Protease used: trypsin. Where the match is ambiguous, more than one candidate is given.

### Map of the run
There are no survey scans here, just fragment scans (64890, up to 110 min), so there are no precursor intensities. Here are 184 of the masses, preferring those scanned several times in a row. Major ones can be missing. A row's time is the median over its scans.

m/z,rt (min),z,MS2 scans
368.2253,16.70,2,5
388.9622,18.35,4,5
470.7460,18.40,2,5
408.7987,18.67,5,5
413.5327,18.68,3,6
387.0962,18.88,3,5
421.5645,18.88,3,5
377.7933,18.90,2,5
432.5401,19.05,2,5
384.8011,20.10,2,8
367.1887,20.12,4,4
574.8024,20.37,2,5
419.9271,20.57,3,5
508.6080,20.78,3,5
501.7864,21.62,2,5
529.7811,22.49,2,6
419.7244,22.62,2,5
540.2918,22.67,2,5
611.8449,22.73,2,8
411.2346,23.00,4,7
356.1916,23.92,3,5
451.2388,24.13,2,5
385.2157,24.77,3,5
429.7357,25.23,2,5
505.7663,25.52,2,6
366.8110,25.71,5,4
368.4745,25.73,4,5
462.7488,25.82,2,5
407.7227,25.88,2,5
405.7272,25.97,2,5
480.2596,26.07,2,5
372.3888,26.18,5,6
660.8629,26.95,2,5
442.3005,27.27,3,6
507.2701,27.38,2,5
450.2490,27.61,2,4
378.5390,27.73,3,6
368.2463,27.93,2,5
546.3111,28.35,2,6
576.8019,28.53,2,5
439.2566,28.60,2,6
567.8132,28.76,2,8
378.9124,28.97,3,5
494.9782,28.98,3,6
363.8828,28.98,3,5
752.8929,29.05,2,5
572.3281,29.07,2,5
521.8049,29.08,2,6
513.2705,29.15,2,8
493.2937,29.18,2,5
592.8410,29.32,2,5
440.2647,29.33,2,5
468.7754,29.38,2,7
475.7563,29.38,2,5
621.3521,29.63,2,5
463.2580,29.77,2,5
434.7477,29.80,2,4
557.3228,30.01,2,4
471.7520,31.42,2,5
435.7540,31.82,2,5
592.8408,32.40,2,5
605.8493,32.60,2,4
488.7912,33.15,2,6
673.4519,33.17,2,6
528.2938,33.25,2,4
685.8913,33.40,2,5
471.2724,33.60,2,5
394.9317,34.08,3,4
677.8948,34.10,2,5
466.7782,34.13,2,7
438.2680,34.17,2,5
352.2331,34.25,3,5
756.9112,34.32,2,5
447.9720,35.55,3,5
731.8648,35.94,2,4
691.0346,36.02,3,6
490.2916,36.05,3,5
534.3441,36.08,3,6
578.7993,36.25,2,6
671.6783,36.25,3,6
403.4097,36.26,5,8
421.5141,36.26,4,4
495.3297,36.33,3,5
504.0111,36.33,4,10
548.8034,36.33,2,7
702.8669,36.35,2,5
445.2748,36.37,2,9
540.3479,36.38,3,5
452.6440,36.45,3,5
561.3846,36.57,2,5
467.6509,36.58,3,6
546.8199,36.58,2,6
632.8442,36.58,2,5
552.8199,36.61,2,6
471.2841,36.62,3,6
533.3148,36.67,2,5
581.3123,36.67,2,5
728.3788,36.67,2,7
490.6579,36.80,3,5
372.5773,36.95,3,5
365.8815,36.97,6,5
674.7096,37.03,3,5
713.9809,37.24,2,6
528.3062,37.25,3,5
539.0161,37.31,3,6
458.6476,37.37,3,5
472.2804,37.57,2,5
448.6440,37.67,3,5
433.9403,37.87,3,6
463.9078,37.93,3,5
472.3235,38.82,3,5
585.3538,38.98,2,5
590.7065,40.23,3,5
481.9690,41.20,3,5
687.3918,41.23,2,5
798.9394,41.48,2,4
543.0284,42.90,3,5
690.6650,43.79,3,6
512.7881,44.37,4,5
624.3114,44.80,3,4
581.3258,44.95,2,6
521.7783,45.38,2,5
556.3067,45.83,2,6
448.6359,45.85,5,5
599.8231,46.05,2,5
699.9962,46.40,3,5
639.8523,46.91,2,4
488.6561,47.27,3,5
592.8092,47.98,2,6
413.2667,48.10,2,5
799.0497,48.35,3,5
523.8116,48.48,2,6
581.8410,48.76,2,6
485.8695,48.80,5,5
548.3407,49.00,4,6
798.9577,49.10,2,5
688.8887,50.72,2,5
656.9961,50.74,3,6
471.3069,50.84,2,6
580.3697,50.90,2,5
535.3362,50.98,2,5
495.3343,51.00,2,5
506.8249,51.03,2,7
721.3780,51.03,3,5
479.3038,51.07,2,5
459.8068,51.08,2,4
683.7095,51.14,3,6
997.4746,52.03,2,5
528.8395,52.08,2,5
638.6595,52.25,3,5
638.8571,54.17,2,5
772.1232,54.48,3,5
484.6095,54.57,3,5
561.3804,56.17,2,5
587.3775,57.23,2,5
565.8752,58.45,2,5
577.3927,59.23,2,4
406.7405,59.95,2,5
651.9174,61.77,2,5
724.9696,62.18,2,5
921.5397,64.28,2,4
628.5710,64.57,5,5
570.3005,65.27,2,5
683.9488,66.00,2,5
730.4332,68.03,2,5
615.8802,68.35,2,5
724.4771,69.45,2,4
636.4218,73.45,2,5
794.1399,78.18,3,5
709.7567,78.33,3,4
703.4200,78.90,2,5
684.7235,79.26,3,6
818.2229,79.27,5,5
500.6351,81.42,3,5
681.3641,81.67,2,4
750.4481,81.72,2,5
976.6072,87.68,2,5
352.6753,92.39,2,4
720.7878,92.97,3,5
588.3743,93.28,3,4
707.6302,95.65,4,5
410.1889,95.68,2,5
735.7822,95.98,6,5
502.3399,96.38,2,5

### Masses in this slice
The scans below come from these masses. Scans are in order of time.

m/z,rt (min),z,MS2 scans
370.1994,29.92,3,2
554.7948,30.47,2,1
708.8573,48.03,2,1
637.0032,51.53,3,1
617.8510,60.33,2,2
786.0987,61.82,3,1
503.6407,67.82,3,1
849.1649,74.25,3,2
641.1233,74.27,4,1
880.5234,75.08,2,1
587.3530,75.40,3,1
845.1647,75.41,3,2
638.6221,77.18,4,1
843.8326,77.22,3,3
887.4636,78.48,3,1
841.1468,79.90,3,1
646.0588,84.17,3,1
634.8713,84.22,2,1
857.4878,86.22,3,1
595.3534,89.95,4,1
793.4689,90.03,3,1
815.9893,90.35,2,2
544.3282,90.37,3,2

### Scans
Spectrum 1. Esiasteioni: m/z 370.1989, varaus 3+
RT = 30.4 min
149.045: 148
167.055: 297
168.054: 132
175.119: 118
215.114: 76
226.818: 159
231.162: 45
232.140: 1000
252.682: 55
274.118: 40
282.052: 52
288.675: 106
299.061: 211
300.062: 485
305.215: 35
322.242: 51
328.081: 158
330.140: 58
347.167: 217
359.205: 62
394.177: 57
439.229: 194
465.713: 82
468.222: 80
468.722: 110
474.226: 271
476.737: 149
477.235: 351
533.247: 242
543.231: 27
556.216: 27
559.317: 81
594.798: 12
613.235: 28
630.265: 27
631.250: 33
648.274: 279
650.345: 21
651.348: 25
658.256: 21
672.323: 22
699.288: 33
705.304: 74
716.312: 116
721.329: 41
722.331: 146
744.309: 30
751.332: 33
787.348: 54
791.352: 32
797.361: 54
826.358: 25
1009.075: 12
Possible identities: unidentified

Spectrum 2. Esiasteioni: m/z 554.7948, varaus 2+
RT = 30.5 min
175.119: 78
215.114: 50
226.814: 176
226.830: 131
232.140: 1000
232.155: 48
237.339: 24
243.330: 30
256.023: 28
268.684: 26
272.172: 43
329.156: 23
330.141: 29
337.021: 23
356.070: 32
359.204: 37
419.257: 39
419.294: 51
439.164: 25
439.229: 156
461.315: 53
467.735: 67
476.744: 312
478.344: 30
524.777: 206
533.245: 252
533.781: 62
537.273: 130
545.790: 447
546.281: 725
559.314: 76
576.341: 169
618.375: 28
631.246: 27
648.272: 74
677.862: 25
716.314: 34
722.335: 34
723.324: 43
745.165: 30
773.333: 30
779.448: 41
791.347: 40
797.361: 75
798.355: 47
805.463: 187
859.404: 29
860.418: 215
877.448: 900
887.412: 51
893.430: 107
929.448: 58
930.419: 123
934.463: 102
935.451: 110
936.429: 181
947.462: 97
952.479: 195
Possible identities: no reliable match

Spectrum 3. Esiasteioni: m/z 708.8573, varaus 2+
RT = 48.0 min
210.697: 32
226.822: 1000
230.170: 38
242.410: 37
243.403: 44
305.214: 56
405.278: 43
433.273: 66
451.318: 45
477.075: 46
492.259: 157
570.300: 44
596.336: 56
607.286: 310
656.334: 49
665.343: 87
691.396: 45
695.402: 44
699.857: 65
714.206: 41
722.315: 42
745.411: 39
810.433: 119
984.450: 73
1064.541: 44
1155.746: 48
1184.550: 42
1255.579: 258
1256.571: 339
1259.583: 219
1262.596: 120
Possible identities:
* (tmtpro)-QYVDDRVMS - secure
Ions assigned:
* 607.286 = y5
* 492.259 = y4
* 810.433 = b4
* 984.450 = y8
* 433.273 = b1
* 699.857 = parent-H2O²⁺
* 305.214 = intact tag
* 596.336 = b2
* 656.334 = b8²⁺
* 695.402 = b3
* 1064.541 = b6-NH3
* 405.278 = a1
* 722.315 = y6

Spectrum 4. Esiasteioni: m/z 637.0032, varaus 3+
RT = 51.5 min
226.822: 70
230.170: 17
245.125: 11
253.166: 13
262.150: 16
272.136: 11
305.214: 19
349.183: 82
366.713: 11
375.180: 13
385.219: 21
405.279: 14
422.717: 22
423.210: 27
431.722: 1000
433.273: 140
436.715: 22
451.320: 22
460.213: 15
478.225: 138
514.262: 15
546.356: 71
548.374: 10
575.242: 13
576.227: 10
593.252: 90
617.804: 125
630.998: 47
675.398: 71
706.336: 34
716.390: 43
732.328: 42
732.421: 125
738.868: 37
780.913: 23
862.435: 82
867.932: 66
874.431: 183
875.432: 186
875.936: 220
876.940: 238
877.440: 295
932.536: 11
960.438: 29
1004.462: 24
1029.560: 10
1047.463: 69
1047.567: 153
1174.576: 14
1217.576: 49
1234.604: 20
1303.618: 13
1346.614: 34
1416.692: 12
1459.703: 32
Possible identities:
* (tmtpro)-QIEGISDIRDESSR - secure
Ions assigned:
* 431.722 = y7²⁺
* 1047.567 = b7
* 433.273 = b1
* 478.225 = y4
* 732.421 = b4
* 617.804 = y11²⁺
* 593.252 = y5
* 862.435 = y7
* 349.183 = y3
* 675.398 = b3
* 546.356 = b2
* 1047.463 = y9-NH3
* 1217.576 = y11-NH3
* 630.998 = parent-H2O³⁺
* 716.390 = b10²⁺
* 732.328 = y6-NH3
* 738.868 = y13²⁺
* 1346.614 = y12-NH3
* 1459.703 = y13-NH3
* 960.438 = y8-NH3
* 423.210 = y7-NH3²⁺
* 780.913 = b11²⁺
* 422.717 = y7-H2O²⁺
* 385.219 = internal DIR
* 1234.604 = y11
* 305.214 = intact tag
* 262.150 = y2
* 514.262 = internal IRDE
* 460.213 = y4-H2O
* 405.279 = a1
* 375.180 = y6²⁺
* 575.242 = y5-H2O
* 245.125 = y2-NH3
* 932.536 = b6
* 272.136 = internal RD
* 1029.560 = b7-H2O
* 576.227 = y5-NH3

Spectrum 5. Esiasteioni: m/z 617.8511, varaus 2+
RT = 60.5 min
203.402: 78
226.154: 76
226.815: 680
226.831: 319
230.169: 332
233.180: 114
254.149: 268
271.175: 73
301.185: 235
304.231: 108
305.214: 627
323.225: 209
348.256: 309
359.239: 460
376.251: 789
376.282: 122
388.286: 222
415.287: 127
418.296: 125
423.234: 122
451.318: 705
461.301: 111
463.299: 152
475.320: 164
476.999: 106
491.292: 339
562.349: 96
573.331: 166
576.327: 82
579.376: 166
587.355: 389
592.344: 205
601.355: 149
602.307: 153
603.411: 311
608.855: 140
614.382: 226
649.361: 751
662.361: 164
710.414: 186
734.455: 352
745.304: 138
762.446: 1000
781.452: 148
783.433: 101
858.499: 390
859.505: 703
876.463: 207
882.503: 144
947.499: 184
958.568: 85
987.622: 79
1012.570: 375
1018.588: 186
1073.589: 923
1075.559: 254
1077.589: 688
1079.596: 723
Possible identities:
* (tmtpro)-IEDVDALR - probable
Ions assigned:
* 305.214 = intact tag
* 359.239 = y3
* 876.463 = b5
* 947.499 = b6
* 573.331 = y5
* 662.361 = b3
* 608.855 = parent-H2O²⁺
* 418.296 = b1
* 271.175 = y2-NH3

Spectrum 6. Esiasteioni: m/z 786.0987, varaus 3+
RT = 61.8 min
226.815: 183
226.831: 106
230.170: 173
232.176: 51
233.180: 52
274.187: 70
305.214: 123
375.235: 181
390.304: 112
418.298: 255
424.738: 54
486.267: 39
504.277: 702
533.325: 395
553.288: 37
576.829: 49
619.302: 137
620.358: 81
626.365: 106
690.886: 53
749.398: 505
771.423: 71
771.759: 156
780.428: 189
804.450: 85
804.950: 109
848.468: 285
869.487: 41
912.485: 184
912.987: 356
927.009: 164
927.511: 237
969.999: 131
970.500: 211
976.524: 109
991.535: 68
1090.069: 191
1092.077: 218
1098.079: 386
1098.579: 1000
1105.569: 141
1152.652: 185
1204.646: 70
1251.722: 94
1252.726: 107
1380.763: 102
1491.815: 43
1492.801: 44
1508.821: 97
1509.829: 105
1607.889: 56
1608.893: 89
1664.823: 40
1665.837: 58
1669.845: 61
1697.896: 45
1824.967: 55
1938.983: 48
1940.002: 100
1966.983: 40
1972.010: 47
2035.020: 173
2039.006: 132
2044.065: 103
Possible identities:
* (tmtpro)-IDSEVQEVTK(tmtpro)DETVR - secure
Ions assigned:
* 504.277 = y4
* 749.398 = b4
* 533.325 = b2
* 912.987 = y13²⁺ 13C
* 848.468 = b5
* 418.298 = b1
* 927.511 = b11²⁺ 13C
* 970.500 = y14²⁺ 13C
* 780.428 = parent-NH3³⁺
* 1152.652 = y7
* 912.485 = y13²⁺
* 375.235 = y3
* 927.009 = b11²⁺
* 1105.569 = b7
* 619.302 = y5
* 969.999 = y14²⁺
* 305.214 = intact tag
* 390.304 = a1
* 804.950 = y11²⁺ 13C
* 976.524 = b6
* 1252.726 = y8 13C
* 626.365 = y8²⁺
* 1509.829 = y10 13C
* 1380.763 = y9
* 1940.002 = y14 13C
* 1508.821 = y10
* 1251.722 = y8
* 1608.893 = y11 13C
* 804.450 = y11²⁺
* 620.358 = b3
* 274.187 = y2
* 1204.646 = b8
* 991.535 = b12²⁺
* 1607.889 = y11
* 690.886 = y9²⁺
* 576.829 = y7²⁺
* 1938.983 = y14
* 486.267 = y4-H2O

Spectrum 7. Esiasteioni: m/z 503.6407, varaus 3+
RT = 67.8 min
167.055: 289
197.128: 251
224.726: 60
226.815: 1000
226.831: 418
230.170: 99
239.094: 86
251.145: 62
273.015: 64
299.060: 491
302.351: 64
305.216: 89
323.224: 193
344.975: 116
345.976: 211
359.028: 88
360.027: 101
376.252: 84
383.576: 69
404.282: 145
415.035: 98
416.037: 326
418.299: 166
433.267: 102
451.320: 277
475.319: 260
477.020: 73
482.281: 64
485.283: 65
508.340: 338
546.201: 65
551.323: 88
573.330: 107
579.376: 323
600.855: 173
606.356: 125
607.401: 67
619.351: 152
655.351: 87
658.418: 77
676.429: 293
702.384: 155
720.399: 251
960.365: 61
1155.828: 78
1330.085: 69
Possible identities:
* (tmtpro)-AGWTLPAGK(tmtpro) - secure
Ions assigned:
* 508.340 = y2
* 579.376 = y3
* 676.429 = y4
* 451.320 = y1
* 720.399 = b4
* 702.384 = b4-H2O
* 619.351 = b3
* 433.267 = b2
* 305.216 = intact tag
* 376.252 = b1
* 658.418 = y4-H2O

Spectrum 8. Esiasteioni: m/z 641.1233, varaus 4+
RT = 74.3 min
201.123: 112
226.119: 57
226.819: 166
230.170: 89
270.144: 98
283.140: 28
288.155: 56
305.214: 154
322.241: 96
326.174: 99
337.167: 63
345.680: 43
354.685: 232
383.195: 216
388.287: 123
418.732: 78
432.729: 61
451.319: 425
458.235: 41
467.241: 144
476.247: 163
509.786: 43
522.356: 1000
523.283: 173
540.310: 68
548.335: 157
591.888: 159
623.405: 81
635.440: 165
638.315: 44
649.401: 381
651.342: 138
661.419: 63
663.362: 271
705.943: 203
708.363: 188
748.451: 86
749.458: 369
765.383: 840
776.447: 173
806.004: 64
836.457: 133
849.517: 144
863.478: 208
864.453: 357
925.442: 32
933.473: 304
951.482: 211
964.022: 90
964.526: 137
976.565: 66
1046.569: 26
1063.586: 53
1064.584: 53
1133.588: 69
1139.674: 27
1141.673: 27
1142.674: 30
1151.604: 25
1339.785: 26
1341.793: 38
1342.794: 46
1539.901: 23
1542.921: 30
Possible identities:
* (tmtpro)-W(diox)QGGVSLSLDK(tmtpro)DIAK(tmtpro) - probable
Ions assigned:
* 522.356 = y2
* 765.383 = b4
* 451.319 = y1
* 649.401 = y6²⁺
* 749.458 = y8²⁺
* 864.453 = b5
* 933.473 = b6-H2O
* 663.362 = internal DK(tmtpro)D
* 951.482 = b6
* 705.943 = y7²⁺
* 708.363 = b3
* 776.447 = internal LDK(tmtpro)D
* 523.283 = b1
* 635.440 = y3
* 591.888 = y5²⁺
* 548.335 = internal DK(tmtpro)
* 305.214 = intact tag
* 849.517 = y10²⁺
* 651.342 = b2
* 964.526 = b12²⁺ 13C
* 836.457 = a5
* 201.123 = internal SL
* 270.144 = internal SLS-H2O
* 964.022 = b12²⁺
* 748.451 = internal SLDK(tmtpro)
* 1133.588 = b8-H2O
* 806.004 = y9²⁺
* 661.419 = internal LDK(tmtpro)
* 288.155 = internal SLS
* 1151.604 = b8

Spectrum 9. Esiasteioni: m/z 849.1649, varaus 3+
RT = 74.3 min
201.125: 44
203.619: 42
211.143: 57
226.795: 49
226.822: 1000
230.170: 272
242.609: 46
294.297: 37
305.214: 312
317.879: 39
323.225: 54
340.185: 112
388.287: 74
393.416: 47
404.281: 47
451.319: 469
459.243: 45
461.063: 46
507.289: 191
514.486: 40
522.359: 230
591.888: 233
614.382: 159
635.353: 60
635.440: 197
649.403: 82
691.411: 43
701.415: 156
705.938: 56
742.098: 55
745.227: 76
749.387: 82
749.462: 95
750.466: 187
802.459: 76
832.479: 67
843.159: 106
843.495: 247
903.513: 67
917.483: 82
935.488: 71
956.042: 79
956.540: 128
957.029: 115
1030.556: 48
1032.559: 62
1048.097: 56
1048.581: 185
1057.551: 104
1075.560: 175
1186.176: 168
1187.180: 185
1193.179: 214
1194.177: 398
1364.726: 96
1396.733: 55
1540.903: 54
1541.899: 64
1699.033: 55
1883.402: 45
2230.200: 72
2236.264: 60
Relative to scan 8, this peptide measures about 15.99 Da lighter. Shared peaks include that scan's y1, y2, y3, y5²⁺, y6²⁺, y7²⁺ and y8²⁺. Moved by the same mass, divided by the ion's charge: scan 8's b1 to 507.289, b2 to 635.353, b4 to 749.387, b6 to 935.488, b12²⁺ to 956.042.
Possible identities:
* (tmtpro)-W(ox)QGGVSLSLDK(tmtpro)DIAK(tmtpro) - probable
Ions assigned:
* 451.319 = y1
* 305.214 = intact tag
* 843.495 = parent-NH3³⁺
* 591.888 = y5²⁺
* 522.359 = y2
* 635.440 = y3
* 507.289 = b1
* 750.466 = y4
* 1048.581 = b7
* 956.540 = b12²⁺ 13C
* 843.159 = parent-H2O³⁺
* 749.462 = y8²⁺
* 649.403 = y6²⁺
* 749.387 = b4
* 917.483 = b6-H2O
* 956.042 = b12²⁺
* 935.488 = b6
* 635.353 = b2
* 705.938 = y7²⁺
* 1048.097 = b14²⁺
* 1030.556 = b7-H2O

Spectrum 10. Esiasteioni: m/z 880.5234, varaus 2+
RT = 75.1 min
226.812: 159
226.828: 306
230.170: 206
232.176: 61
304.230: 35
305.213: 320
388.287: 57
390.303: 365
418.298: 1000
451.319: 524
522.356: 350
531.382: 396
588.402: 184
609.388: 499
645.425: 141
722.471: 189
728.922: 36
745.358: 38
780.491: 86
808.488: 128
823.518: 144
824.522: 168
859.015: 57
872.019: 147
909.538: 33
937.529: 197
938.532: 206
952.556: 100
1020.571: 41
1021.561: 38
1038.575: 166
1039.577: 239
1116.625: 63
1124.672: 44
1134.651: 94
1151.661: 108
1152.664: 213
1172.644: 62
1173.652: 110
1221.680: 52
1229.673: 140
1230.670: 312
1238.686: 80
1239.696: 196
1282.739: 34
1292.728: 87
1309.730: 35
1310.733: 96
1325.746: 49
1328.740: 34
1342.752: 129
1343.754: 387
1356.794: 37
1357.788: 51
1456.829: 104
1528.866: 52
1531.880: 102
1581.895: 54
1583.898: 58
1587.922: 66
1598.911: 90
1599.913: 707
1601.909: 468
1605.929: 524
Possible identities:
* (tmtpro)-ILGGYETLSAK(tmtpro) - secure
Ions assigned:
* 418.298 = b1
* 451.319 = y1
* 609.388 = y3
* 531.382 = b2
* 390.303 = a1
* 522.356 = y2
* 305.213 = intact tag
* 938.532 = b6 13C
* 937.529 = b6
* 722.471 = y4
* 588.402 = b3
* 1038.575 = b7
* 872.019 = parent-NH3²⁺
* 823.518 = y5
* 645.425 = b4
* 1229.673 = y9
* 1342.752 = y10
* 808.488 = b5
* 1151.661 = b8
* 952.556 = y6
* 780.491 = a5
* 1238.686 = b9
* 1172.644 = y8
* 1020.571 = b7-H2O
* 1309.730 = b10
* 909.538 = a6

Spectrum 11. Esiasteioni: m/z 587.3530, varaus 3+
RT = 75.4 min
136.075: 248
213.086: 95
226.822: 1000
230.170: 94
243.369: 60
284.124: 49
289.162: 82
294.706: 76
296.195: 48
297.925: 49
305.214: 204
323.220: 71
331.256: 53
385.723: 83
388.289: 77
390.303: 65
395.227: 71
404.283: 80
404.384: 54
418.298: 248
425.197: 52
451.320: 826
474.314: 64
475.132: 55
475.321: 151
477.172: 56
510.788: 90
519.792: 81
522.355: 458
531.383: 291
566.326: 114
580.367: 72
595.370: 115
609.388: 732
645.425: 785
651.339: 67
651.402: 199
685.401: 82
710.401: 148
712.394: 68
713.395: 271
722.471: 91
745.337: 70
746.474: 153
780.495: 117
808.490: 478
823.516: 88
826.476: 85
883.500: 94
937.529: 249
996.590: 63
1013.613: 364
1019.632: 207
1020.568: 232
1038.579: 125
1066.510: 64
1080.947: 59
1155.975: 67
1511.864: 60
The same neutral mass as scan 10, in a different charge state and at about the same time. Shared peaks include that scan's b5, b6, b7, y1, y2, y3, y4 and y5.
Possible identities:
* (tmtpro)-ILGGYETLSAK(tmtpro) - secure
Ions assigned:
* 451.320 = y1
* 645.425 = b4
* 609.388 = y3
* 808.490 = b5
* 522.355 = y2
* 531.383 = b2
* 937.529 = b6
* 136.075 = imm. Y
* 418.298 = b1
* 1020.568 = b7-H2O
* 305.214 = intact tag
* 1038.579 = b7
* 780.495 = a5
* 722.471 = y4
* 823.516 = y5
* 390.303 = a1
* 296.195 = y3-H2O²⁺

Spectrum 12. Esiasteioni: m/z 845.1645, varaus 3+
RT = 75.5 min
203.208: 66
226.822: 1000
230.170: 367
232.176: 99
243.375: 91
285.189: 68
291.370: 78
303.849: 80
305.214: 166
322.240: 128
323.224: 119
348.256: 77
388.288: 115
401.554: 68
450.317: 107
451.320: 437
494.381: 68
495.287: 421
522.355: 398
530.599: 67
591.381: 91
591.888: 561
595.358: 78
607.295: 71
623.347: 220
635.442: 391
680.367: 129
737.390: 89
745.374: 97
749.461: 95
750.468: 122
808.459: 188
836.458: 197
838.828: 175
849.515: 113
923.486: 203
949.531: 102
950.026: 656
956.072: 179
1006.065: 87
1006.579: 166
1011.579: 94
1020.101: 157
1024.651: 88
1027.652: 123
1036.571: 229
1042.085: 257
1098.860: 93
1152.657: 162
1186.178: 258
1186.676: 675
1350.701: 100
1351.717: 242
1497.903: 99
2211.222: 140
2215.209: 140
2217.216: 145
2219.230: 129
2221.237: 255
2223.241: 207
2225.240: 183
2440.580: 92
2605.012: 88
Against scan 9, the neutral mass is about 12.00 Da lighter. The peaks in common include scan 9's y1, y2, y3, y4, y5²⁺ and y8²⁺. Shifted by that mass: scan 9's b1 to 495.287, b2 to 623.347, b4 to 737.390, b6 to 923.486, b7 to 1036.571.
Possible identities:
* (tmtpro)-W(kyn)QGGVSLSLDK(tmtpro)DIAK(tmtpro) - probable
Ions assigned:
* 950.026 = b12²⁺
* 591.888 = y5²⁺
* 451.320 = y1
* 495.287 = b1
* 522.355 = y2
* 635.442 = y3
* 1042.085 = b14²⁺
* 1351.717 = b10
* 1036.571 = b7
* 623.347 = b2
* 923.486 = b6
* 836.458 = b5
* 808.459 = a5
* 956.072 = y13²⁺
* 305.214 = intact tag
* 1020.101 = y14²⁺
* 680.367 = b3
* 750.468 = y4
* 849.515 = y10²⁺
* 1497.903 = y8
* 749.461 = y8²⁺
* 737.390 = b4
* 595.358 = a2

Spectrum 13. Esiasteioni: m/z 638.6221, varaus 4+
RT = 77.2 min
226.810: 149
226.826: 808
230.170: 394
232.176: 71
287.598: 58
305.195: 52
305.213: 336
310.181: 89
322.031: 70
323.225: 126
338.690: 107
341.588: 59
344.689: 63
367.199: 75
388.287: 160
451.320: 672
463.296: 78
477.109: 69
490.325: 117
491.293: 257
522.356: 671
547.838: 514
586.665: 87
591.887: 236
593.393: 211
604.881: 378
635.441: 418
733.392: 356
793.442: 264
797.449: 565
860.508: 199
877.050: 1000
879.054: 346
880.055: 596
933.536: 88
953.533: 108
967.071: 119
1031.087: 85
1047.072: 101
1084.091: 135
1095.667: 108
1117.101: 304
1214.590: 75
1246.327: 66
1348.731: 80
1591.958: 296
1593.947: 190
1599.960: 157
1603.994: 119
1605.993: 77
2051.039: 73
Against scan 9, this peptide measures about 5.99 Da heavier. The peaks in common include scan 9's y1, y2, y3 and y5²⁺.
Possible identities:
* (tmtpro)-WQGGVSLSLDK(tmtpro)DIAK(tmtpro) plus a sodium ion in place of a proton (+21.982 Da), site not determined - probable
Ions assigned:
* 451.320 = y1
* 522.356 = y2
* 635.441 = y3
* 733.392 = b4
* 305.213 = intact tag
* 491.293 = b1
* 591.887 = y5²⁺
* 860.508 = y10²⁺
* 967.071 = y13²⁺
* 1031.087 = y14²⁺
* 463.296 = a1

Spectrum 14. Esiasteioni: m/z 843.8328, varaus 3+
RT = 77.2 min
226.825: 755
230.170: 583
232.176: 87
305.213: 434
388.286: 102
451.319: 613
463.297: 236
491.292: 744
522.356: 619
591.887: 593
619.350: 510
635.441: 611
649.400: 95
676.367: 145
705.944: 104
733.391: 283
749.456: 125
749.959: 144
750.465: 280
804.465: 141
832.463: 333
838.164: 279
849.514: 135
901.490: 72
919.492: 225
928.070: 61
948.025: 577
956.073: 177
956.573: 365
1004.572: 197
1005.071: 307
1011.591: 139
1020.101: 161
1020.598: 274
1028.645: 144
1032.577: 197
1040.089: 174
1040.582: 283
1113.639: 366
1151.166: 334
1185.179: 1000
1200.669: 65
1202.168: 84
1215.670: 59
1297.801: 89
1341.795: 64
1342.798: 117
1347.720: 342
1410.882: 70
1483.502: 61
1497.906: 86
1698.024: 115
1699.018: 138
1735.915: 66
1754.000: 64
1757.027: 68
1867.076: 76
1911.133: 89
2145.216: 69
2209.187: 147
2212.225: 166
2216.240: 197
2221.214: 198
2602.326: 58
Compared with scan 12, this peptide measures about 4.00 Da lighter. Recurring here: that scan's y3, y4, y5²⁺, y8, y8²⁺, y10²⁺, y13²⁺ and y14²⁺. Shifted by that mass: that scan's b1 to 491.292, b2 to 619.350, b3 to 676.367, b4 to 733.391, b5 to 832.463.
Possible identities:
* (tmtpro)-WQGGVSLSLDK(tmtpro)DIAK(tmtpro) - secure
Ions assigned:
* 491.292 = b1
* 522.356 = y2
* 451.319 = y1
* 635.441 = y3
* 591.887 = y5²⁺
* 948.025 = b12²⁺
* 619.350 = b2
* 305.213 = intact tag
* 956.573 = y13²⁺ 13C
* 1347.720 = b10
* 832.463 = b5
* 1005.071 = b13²⁺ 13C
* 1040.582 = b14²⁺ 13C
* 733.391 = b4
* 750.465 = y4
* 838.164 = parent-NH3³⁺
* 1020.598 = y14²⁺ 13C
* 463.297 = a1
* 919.492 = b6
* 1004.572 = b13²⁺
* 1032.577 = b7
* 956.073 = y13²⁺
* 1040.089 = b14²⁺
* 1020.101 = y14²⁺
* 676.367 = b3
* 749.959 = y8²⁺ 13C
* 804.465 = a5
* 1011.591 = y14-NH3²⁺
* 1699.018 = y10 13C
* 849.514 = y10²⁺
* 749.456 = y8²⁺
* 1698.024 = y10
* 705.944 = y7²⁺
* 649.400 = y6²⁺
* 1297.801 = y6
* 1911.133 = y13
* 1497.906 = y8
* 901.490 = b6-H2O
* 1410.882 = y7
* 1215.670 = b9-NH3

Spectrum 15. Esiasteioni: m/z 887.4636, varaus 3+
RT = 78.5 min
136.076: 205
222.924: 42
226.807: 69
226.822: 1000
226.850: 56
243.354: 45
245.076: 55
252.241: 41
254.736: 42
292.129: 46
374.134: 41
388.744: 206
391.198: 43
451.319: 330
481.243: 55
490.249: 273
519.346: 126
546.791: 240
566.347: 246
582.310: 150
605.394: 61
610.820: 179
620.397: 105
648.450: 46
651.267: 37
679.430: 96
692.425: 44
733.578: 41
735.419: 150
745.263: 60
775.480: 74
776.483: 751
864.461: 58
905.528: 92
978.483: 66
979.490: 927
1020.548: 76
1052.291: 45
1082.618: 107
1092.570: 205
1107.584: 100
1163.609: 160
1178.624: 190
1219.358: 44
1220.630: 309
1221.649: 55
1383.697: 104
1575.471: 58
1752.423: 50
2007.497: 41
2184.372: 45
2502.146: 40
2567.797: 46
Possible identities:
* (tmtpro)-TLTDEDIAGYVASDEPLDK(tmtpro) - secure
Ions assigned:
* 979.490 = b6
* 776.483 = y4
* 451.319 = y1
* 1220.630 = b9
* 566.347 = y2
* 388.744 = y4²⁺
* 1092.570 = b7
* 136.076 = imm. Y
* 1178.624 = y8
* 1163.609 = b8
* 735.419 = b4
* 519.346 = b2
* 620.397 = b3
* 1383.697 = b10
* 1107.584 = y7
* 679.430 = y3
* 905.528 = y5
* 1020.548 = y6
* 864.461 = b5
* 245.076 = internal DE
* 292.129 = internal AGY
* 391.198 = internal AGYV

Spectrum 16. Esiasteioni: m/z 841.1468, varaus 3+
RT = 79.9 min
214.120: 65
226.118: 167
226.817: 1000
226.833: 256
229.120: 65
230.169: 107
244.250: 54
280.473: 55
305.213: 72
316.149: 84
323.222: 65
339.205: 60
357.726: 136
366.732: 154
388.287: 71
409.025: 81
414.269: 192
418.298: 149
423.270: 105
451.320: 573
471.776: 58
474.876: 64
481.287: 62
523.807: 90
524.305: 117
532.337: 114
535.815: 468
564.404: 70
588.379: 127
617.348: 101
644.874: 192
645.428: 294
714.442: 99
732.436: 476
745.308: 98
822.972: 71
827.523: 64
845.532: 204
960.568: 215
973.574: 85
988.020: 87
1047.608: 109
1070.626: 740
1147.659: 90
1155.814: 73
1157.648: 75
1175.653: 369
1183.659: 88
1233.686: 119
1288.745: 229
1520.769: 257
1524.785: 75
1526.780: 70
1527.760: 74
Possible identities:
* (tmtpro)-LNLSLDSQLYPQISGHK(tmtpro) - secure
Ions assigned:
* 1070.626 = y7
* 451.320 = y1
* 732.436 = y4
* 535.815 = y7²⁺
* 1175.653 = b8
* 645.428 = b3
* 1288.745 = b9
* 960.568 = b6
* 845.532 = b5
* 226.118 = internal PQ
* 418.298 = b1
* 588.379 = y2
* 1233.686 = y8
* 532.337 = b2
* 1047.608 = b7
* 617.348 = y8²⁺
* 714.442 = b4-H2O
* 1147.659 = a8
* 973.574 = y6
* 316.149 = internal SLD
* 1157.648 = b8-H2O
* 305.213 = intact tag
* 229.120 = internal LD
* 827.523 = b5-H2O

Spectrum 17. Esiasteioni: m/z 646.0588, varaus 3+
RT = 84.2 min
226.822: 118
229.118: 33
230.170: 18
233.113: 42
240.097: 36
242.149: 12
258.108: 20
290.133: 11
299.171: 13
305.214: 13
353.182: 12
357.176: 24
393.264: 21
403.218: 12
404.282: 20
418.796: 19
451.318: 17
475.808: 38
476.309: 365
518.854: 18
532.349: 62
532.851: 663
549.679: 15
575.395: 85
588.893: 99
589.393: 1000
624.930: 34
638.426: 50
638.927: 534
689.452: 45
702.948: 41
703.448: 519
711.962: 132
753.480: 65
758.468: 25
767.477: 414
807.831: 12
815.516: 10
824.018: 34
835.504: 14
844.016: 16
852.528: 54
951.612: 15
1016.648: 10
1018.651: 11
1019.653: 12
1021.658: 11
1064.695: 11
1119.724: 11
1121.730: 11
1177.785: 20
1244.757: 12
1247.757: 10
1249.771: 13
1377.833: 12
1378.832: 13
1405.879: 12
Possible identities:
* (tmtpro)-VK(tmtpro)DIIVEQLGVD - secure
Ions assigned:
* 589.393 = b5²⁺
* 532.851 = b4²⁺
* 638.927 = b6²⁺
* 703.448 = b7²⁺
* 767.477 = b8²⁺
* 476.309 = b3²⁺
* 852.528 = b10²⁺
* 233.113 = y2
* 240.097 = internal EQ-H2O
* 824.018 = b9²⁺
* 229.118 = internal DI
* 758.468 = b8-H2O²⁺
* 357.176 = internal VEQ
* 1177.785 = b5
* 258.108 = internal EQ
* 404.282 = b1
* 418.796 = b2²⁺
* 844.016 = b10-NH3²⁺
* 951.612 = b3
* 299.171 = internal QLG
* 305.214 = intact tag
* 242.149 = internal QL
* 403.218 = y4
* 1405.879 = b7
* 290.133 = y3
* 1064.695 = b4

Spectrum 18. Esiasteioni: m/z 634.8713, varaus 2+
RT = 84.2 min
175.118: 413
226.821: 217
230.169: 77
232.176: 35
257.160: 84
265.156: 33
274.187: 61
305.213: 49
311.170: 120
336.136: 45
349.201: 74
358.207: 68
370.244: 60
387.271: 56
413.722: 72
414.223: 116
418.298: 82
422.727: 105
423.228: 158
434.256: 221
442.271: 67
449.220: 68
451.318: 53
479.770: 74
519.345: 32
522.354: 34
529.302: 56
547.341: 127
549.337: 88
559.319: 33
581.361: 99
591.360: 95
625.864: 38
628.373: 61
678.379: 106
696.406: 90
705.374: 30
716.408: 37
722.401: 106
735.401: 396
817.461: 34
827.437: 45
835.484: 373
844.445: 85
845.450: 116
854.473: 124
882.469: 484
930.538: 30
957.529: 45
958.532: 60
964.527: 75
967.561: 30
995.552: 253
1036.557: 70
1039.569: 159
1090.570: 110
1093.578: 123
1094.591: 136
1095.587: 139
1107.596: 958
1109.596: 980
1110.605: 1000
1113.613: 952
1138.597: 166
Possible identities:
* (tmtpro)-EIMGFLVR - secure
Ions assigned:
* 882.469 = b5
* 175.118 = y1
* 735.401 = b4
* 835.484 = y7
* 995.552 = b6
* 434.256 = b1
* 547.341 = b2
* 854.473 = a5
* 678.379 = b3
* 722.401 = y6
* 591.360 = y5
* 257.160 = y2-NH3
* 449.220 = internal IMGF
* 274.187 = y2
* 370.244 = y3-NH3
* 387.271 = y3
* 305.213 = intact tag
* 336.136 = internal MGF
* 625.864 = parent-H2O²⁺
* 519.345 = a2
* 967.561 = a6
* 705.374 = y6-NH3

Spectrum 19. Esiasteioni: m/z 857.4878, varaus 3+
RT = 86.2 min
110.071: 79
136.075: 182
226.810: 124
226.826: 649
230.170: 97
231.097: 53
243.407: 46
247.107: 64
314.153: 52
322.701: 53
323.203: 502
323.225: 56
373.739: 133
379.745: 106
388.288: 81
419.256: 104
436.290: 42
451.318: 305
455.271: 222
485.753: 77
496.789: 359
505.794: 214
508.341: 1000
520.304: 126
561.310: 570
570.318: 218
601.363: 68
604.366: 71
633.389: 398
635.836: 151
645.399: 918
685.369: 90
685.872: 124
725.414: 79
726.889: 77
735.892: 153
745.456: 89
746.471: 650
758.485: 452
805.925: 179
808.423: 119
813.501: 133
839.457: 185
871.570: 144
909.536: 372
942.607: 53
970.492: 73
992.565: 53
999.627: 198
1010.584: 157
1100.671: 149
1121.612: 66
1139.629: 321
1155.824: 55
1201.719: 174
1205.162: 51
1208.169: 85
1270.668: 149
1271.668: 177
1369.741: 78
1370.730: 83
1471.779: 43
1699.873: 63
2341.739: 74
Possible identities:
* (tmtpro)-NTLLYTEMVTTGAIIHGK(tmtpro) - secure
Ions assigned:
* 508.341 = y2
* 645.399 = y3
* 746.471 = b4
* 323.203 = y3²⁺
* 758.485 = y4
* 633.389 = b3
* 909.536 = b5
* 1139.629 = b7
* 451.318 = y1
* 999.627 = y7
* 136.075 = imm. Y
* 1271.668 = b8 13C
* 1201.719 = y9
* 1010.584 = b6
* 1270.668 = b8
* 1100.671 = y8
* 871.570 = y5
* 520.304 = b2
* 379.745 = y4²⁺
* 419.256 = b1
* 110.071 = imm. H
* 1369.741 = b9
* 601.363 = y9²⁺
* 1121.612 = b7-H2O
* 1699.873 = b13
* 942.607 = y6
* 992.565 = b6-H2O
* 231.097 = internal TE
* 436.290 = y5²⁺

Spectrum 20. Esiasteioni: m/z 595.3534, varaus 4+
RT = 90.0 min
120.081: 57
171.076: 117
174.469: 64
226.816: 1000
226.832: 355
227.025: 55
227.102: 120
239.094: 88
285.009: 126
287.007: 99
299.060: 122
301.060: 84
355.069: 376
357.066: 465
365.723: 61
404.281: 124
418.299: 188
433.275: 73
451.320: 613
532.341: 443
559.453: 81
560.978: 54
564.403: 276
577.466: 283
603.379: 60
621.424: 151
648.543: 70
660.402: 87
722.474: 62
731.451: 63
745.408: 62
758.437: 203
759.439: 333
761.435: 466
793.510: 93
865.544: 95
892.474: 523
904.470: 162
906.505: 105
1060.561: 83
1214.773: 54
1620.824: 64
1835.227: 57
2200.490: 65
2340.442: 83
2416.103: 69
Possible identities:
* (tmtpro)-IANGEDVGLLAGVPFGIK(tmtpro) - secure
Ions assigned:
* 451.320 = y1
* 564.403 = y2
* 418.299 = b1
* 904.470 = b6
* 621.424 = y3
* 865.544 = y5
* 660.402 = b4
* 1060.561 = b8
* 433.275 = y5²⁺
* 603.379 = b3
* 120.081 = imm. F

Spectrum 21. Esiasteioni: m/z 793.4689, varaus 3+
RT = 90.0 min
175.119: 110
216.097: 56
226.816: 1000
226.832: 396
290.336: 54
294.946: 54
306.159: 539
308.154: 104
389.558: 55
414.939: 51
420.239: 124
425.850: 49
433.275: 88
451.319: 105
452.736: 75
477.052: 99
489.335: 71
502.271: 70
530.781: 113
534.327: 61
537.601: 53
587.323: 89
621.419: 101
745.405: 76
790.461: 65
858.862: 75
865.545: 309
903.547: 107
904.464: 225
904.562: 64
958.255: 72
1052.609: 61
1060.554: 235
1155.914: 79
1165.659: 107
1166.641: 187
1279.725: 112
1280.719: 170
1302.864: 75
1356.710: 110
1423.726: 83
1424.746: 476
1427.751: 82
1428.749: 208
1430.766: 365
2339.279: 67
The same neutral mass as scan 20, in a different charge state and at about the same time. Shared peaks include scan 20's b6, b8, y1, y3, y5 and y5²⁺.
Possible identities:
* (tmtpro)-IANGEDVGLLAGVPFGIK(tmtpro) - probable
Ions assigned:
* 865.545 = y5
* 1060.554 = b8
* 904.464 = b6
* 451.319 = y1
* 621.419 = y3
* 433.275 = y5²⁺
* 489.335 = b2

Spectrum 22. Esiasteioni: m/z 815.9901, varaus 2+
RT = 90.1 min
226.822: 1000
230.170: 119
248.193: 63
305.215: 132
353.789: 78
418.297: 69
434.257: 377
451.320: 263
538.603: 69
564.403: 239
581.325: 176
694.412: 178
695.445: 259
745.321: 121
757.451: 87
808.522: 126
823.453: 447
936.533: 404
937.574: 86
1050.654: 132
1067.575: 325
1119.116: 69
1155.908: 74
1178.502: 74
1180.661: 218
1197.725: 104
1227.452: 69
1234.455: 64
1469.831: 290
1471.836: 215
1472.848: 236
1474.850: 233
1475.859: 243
Possible identities:
* (tmtpro)-EFLEIMLK(tmtpro) - secure
Ions assigned:
* 823.453 = b4
* 936.533 = b5
* 434.257 = b1
* 1067.575 = b6
* 451.320 = y1
* 695.445 = y3
* 564.403 = y2
* 1180.661 = b7
* 694.412 = b3
* 581.325 = b2
* 1050.654 = y6
* 305.215 = intact tag
* 808.522 = y4
* 1197.725 = y7
* 937.574 = y5

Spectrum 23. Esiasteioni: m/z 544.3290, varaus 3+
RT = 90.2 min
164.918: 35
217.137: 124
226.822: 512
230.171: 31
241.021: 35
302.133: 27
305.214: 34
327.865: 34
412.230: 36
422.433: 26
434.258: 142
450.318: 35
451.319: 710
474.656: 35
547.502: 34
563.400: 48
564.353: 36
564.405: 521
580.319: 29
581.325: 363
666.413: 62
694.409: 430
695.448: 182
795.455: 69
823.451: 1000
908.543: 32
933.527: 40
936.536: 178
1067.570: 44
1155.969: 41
The same neutral mass as scan 22, at another charge and at about the same time. Recurring here: that scan's b2, b3, b4, b5, b6, y1, y2 and y3.
Possible identities:
* (tmtpro)-EFLEIMLK(tmtpro) - secure
Ions assigned:
* 823.451 = b4
* 451.319 = y1
* 564.405 = y2
* 694.409 = b3
* 581.325 = b2
* 695.448 = y3
* 936.536 = b5
* 434.258 = b1
* 795.455 = a4
* 666.413 = a3
* 1067.570 = b6
* 305.214 = intact tag
* 908.543 = a5

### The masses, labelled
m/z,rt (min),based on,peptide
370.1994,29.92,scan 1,unknown
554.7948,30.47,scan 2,unknown
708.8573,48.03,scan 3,(tmtpro)-QYVDDRVMS
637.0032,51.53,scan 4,(tmtpro)-QIEGISDIRDESSR
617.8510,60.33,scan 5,(tmtpro)-IEDVDALR
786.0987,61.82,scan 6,(tmtpro)-IDSEVQEVTK(tmtpro)DETVR
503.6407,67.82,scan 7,(tmtpro)-AGWTLPAGK(tmtpro)
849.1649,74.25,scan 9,(tmtpro)-W(ox)QGGVSLSLDK(tmtpro)DIAK(tmtpro)
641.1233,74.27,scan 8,(tmtpro)-W(diox)QGGVSLSLDK(tmtpro)DIAK(tmtpro)
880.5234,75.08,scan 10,(tmtpro)-ILGGYETLSAK(tmtpro)
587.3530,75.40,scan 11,(tmtpro)-ILGGYETLSAK(tmtpro)
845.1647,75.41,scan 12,(tmtpro)-W(kyn)QGGVSLSLDK(tmtpro)DIAK(tmtpro)
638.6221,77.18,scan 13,(tmtpro)-WQGGVSLSLDK(tmtpro)DIAK(tmtpro) with a sodium ion in place of a proton (+21.982 Da); the site is not settled
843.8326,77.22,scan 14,(tmtpro)-WQGGVSLSLDK(tmtpro)DIAK(tmtpro)
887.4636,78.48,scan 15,(tmtpro)-TLTDEDIAGYVASDEPLDK(tmtpro)
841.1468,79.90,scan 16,(tmtpro)-LNLSLDSQLYPQISGHK(tmtpro)
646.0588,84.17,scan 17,(tmtpro)-VK(tmtpro)DIIVEQLGVD
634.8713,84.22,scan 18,(tmtpro)-EIMGFLVR
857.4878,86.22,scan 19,(tmtpro)-NTLLYTEMVTTGAIIHGK(tmtpro)
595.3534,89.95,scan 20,(tmtpro)-IANGEDVGLLAGVPFGIK(tmtpro)
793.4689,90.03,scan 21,(tmtpro)-IANGEDVGLLAGVPFGIK(tmtpro)
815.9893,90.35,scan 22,(tmtpro)-EFLEIMLK(tmtpro)
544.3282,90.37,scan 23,(tmtpro)-EFLEIMLK(tmtpro)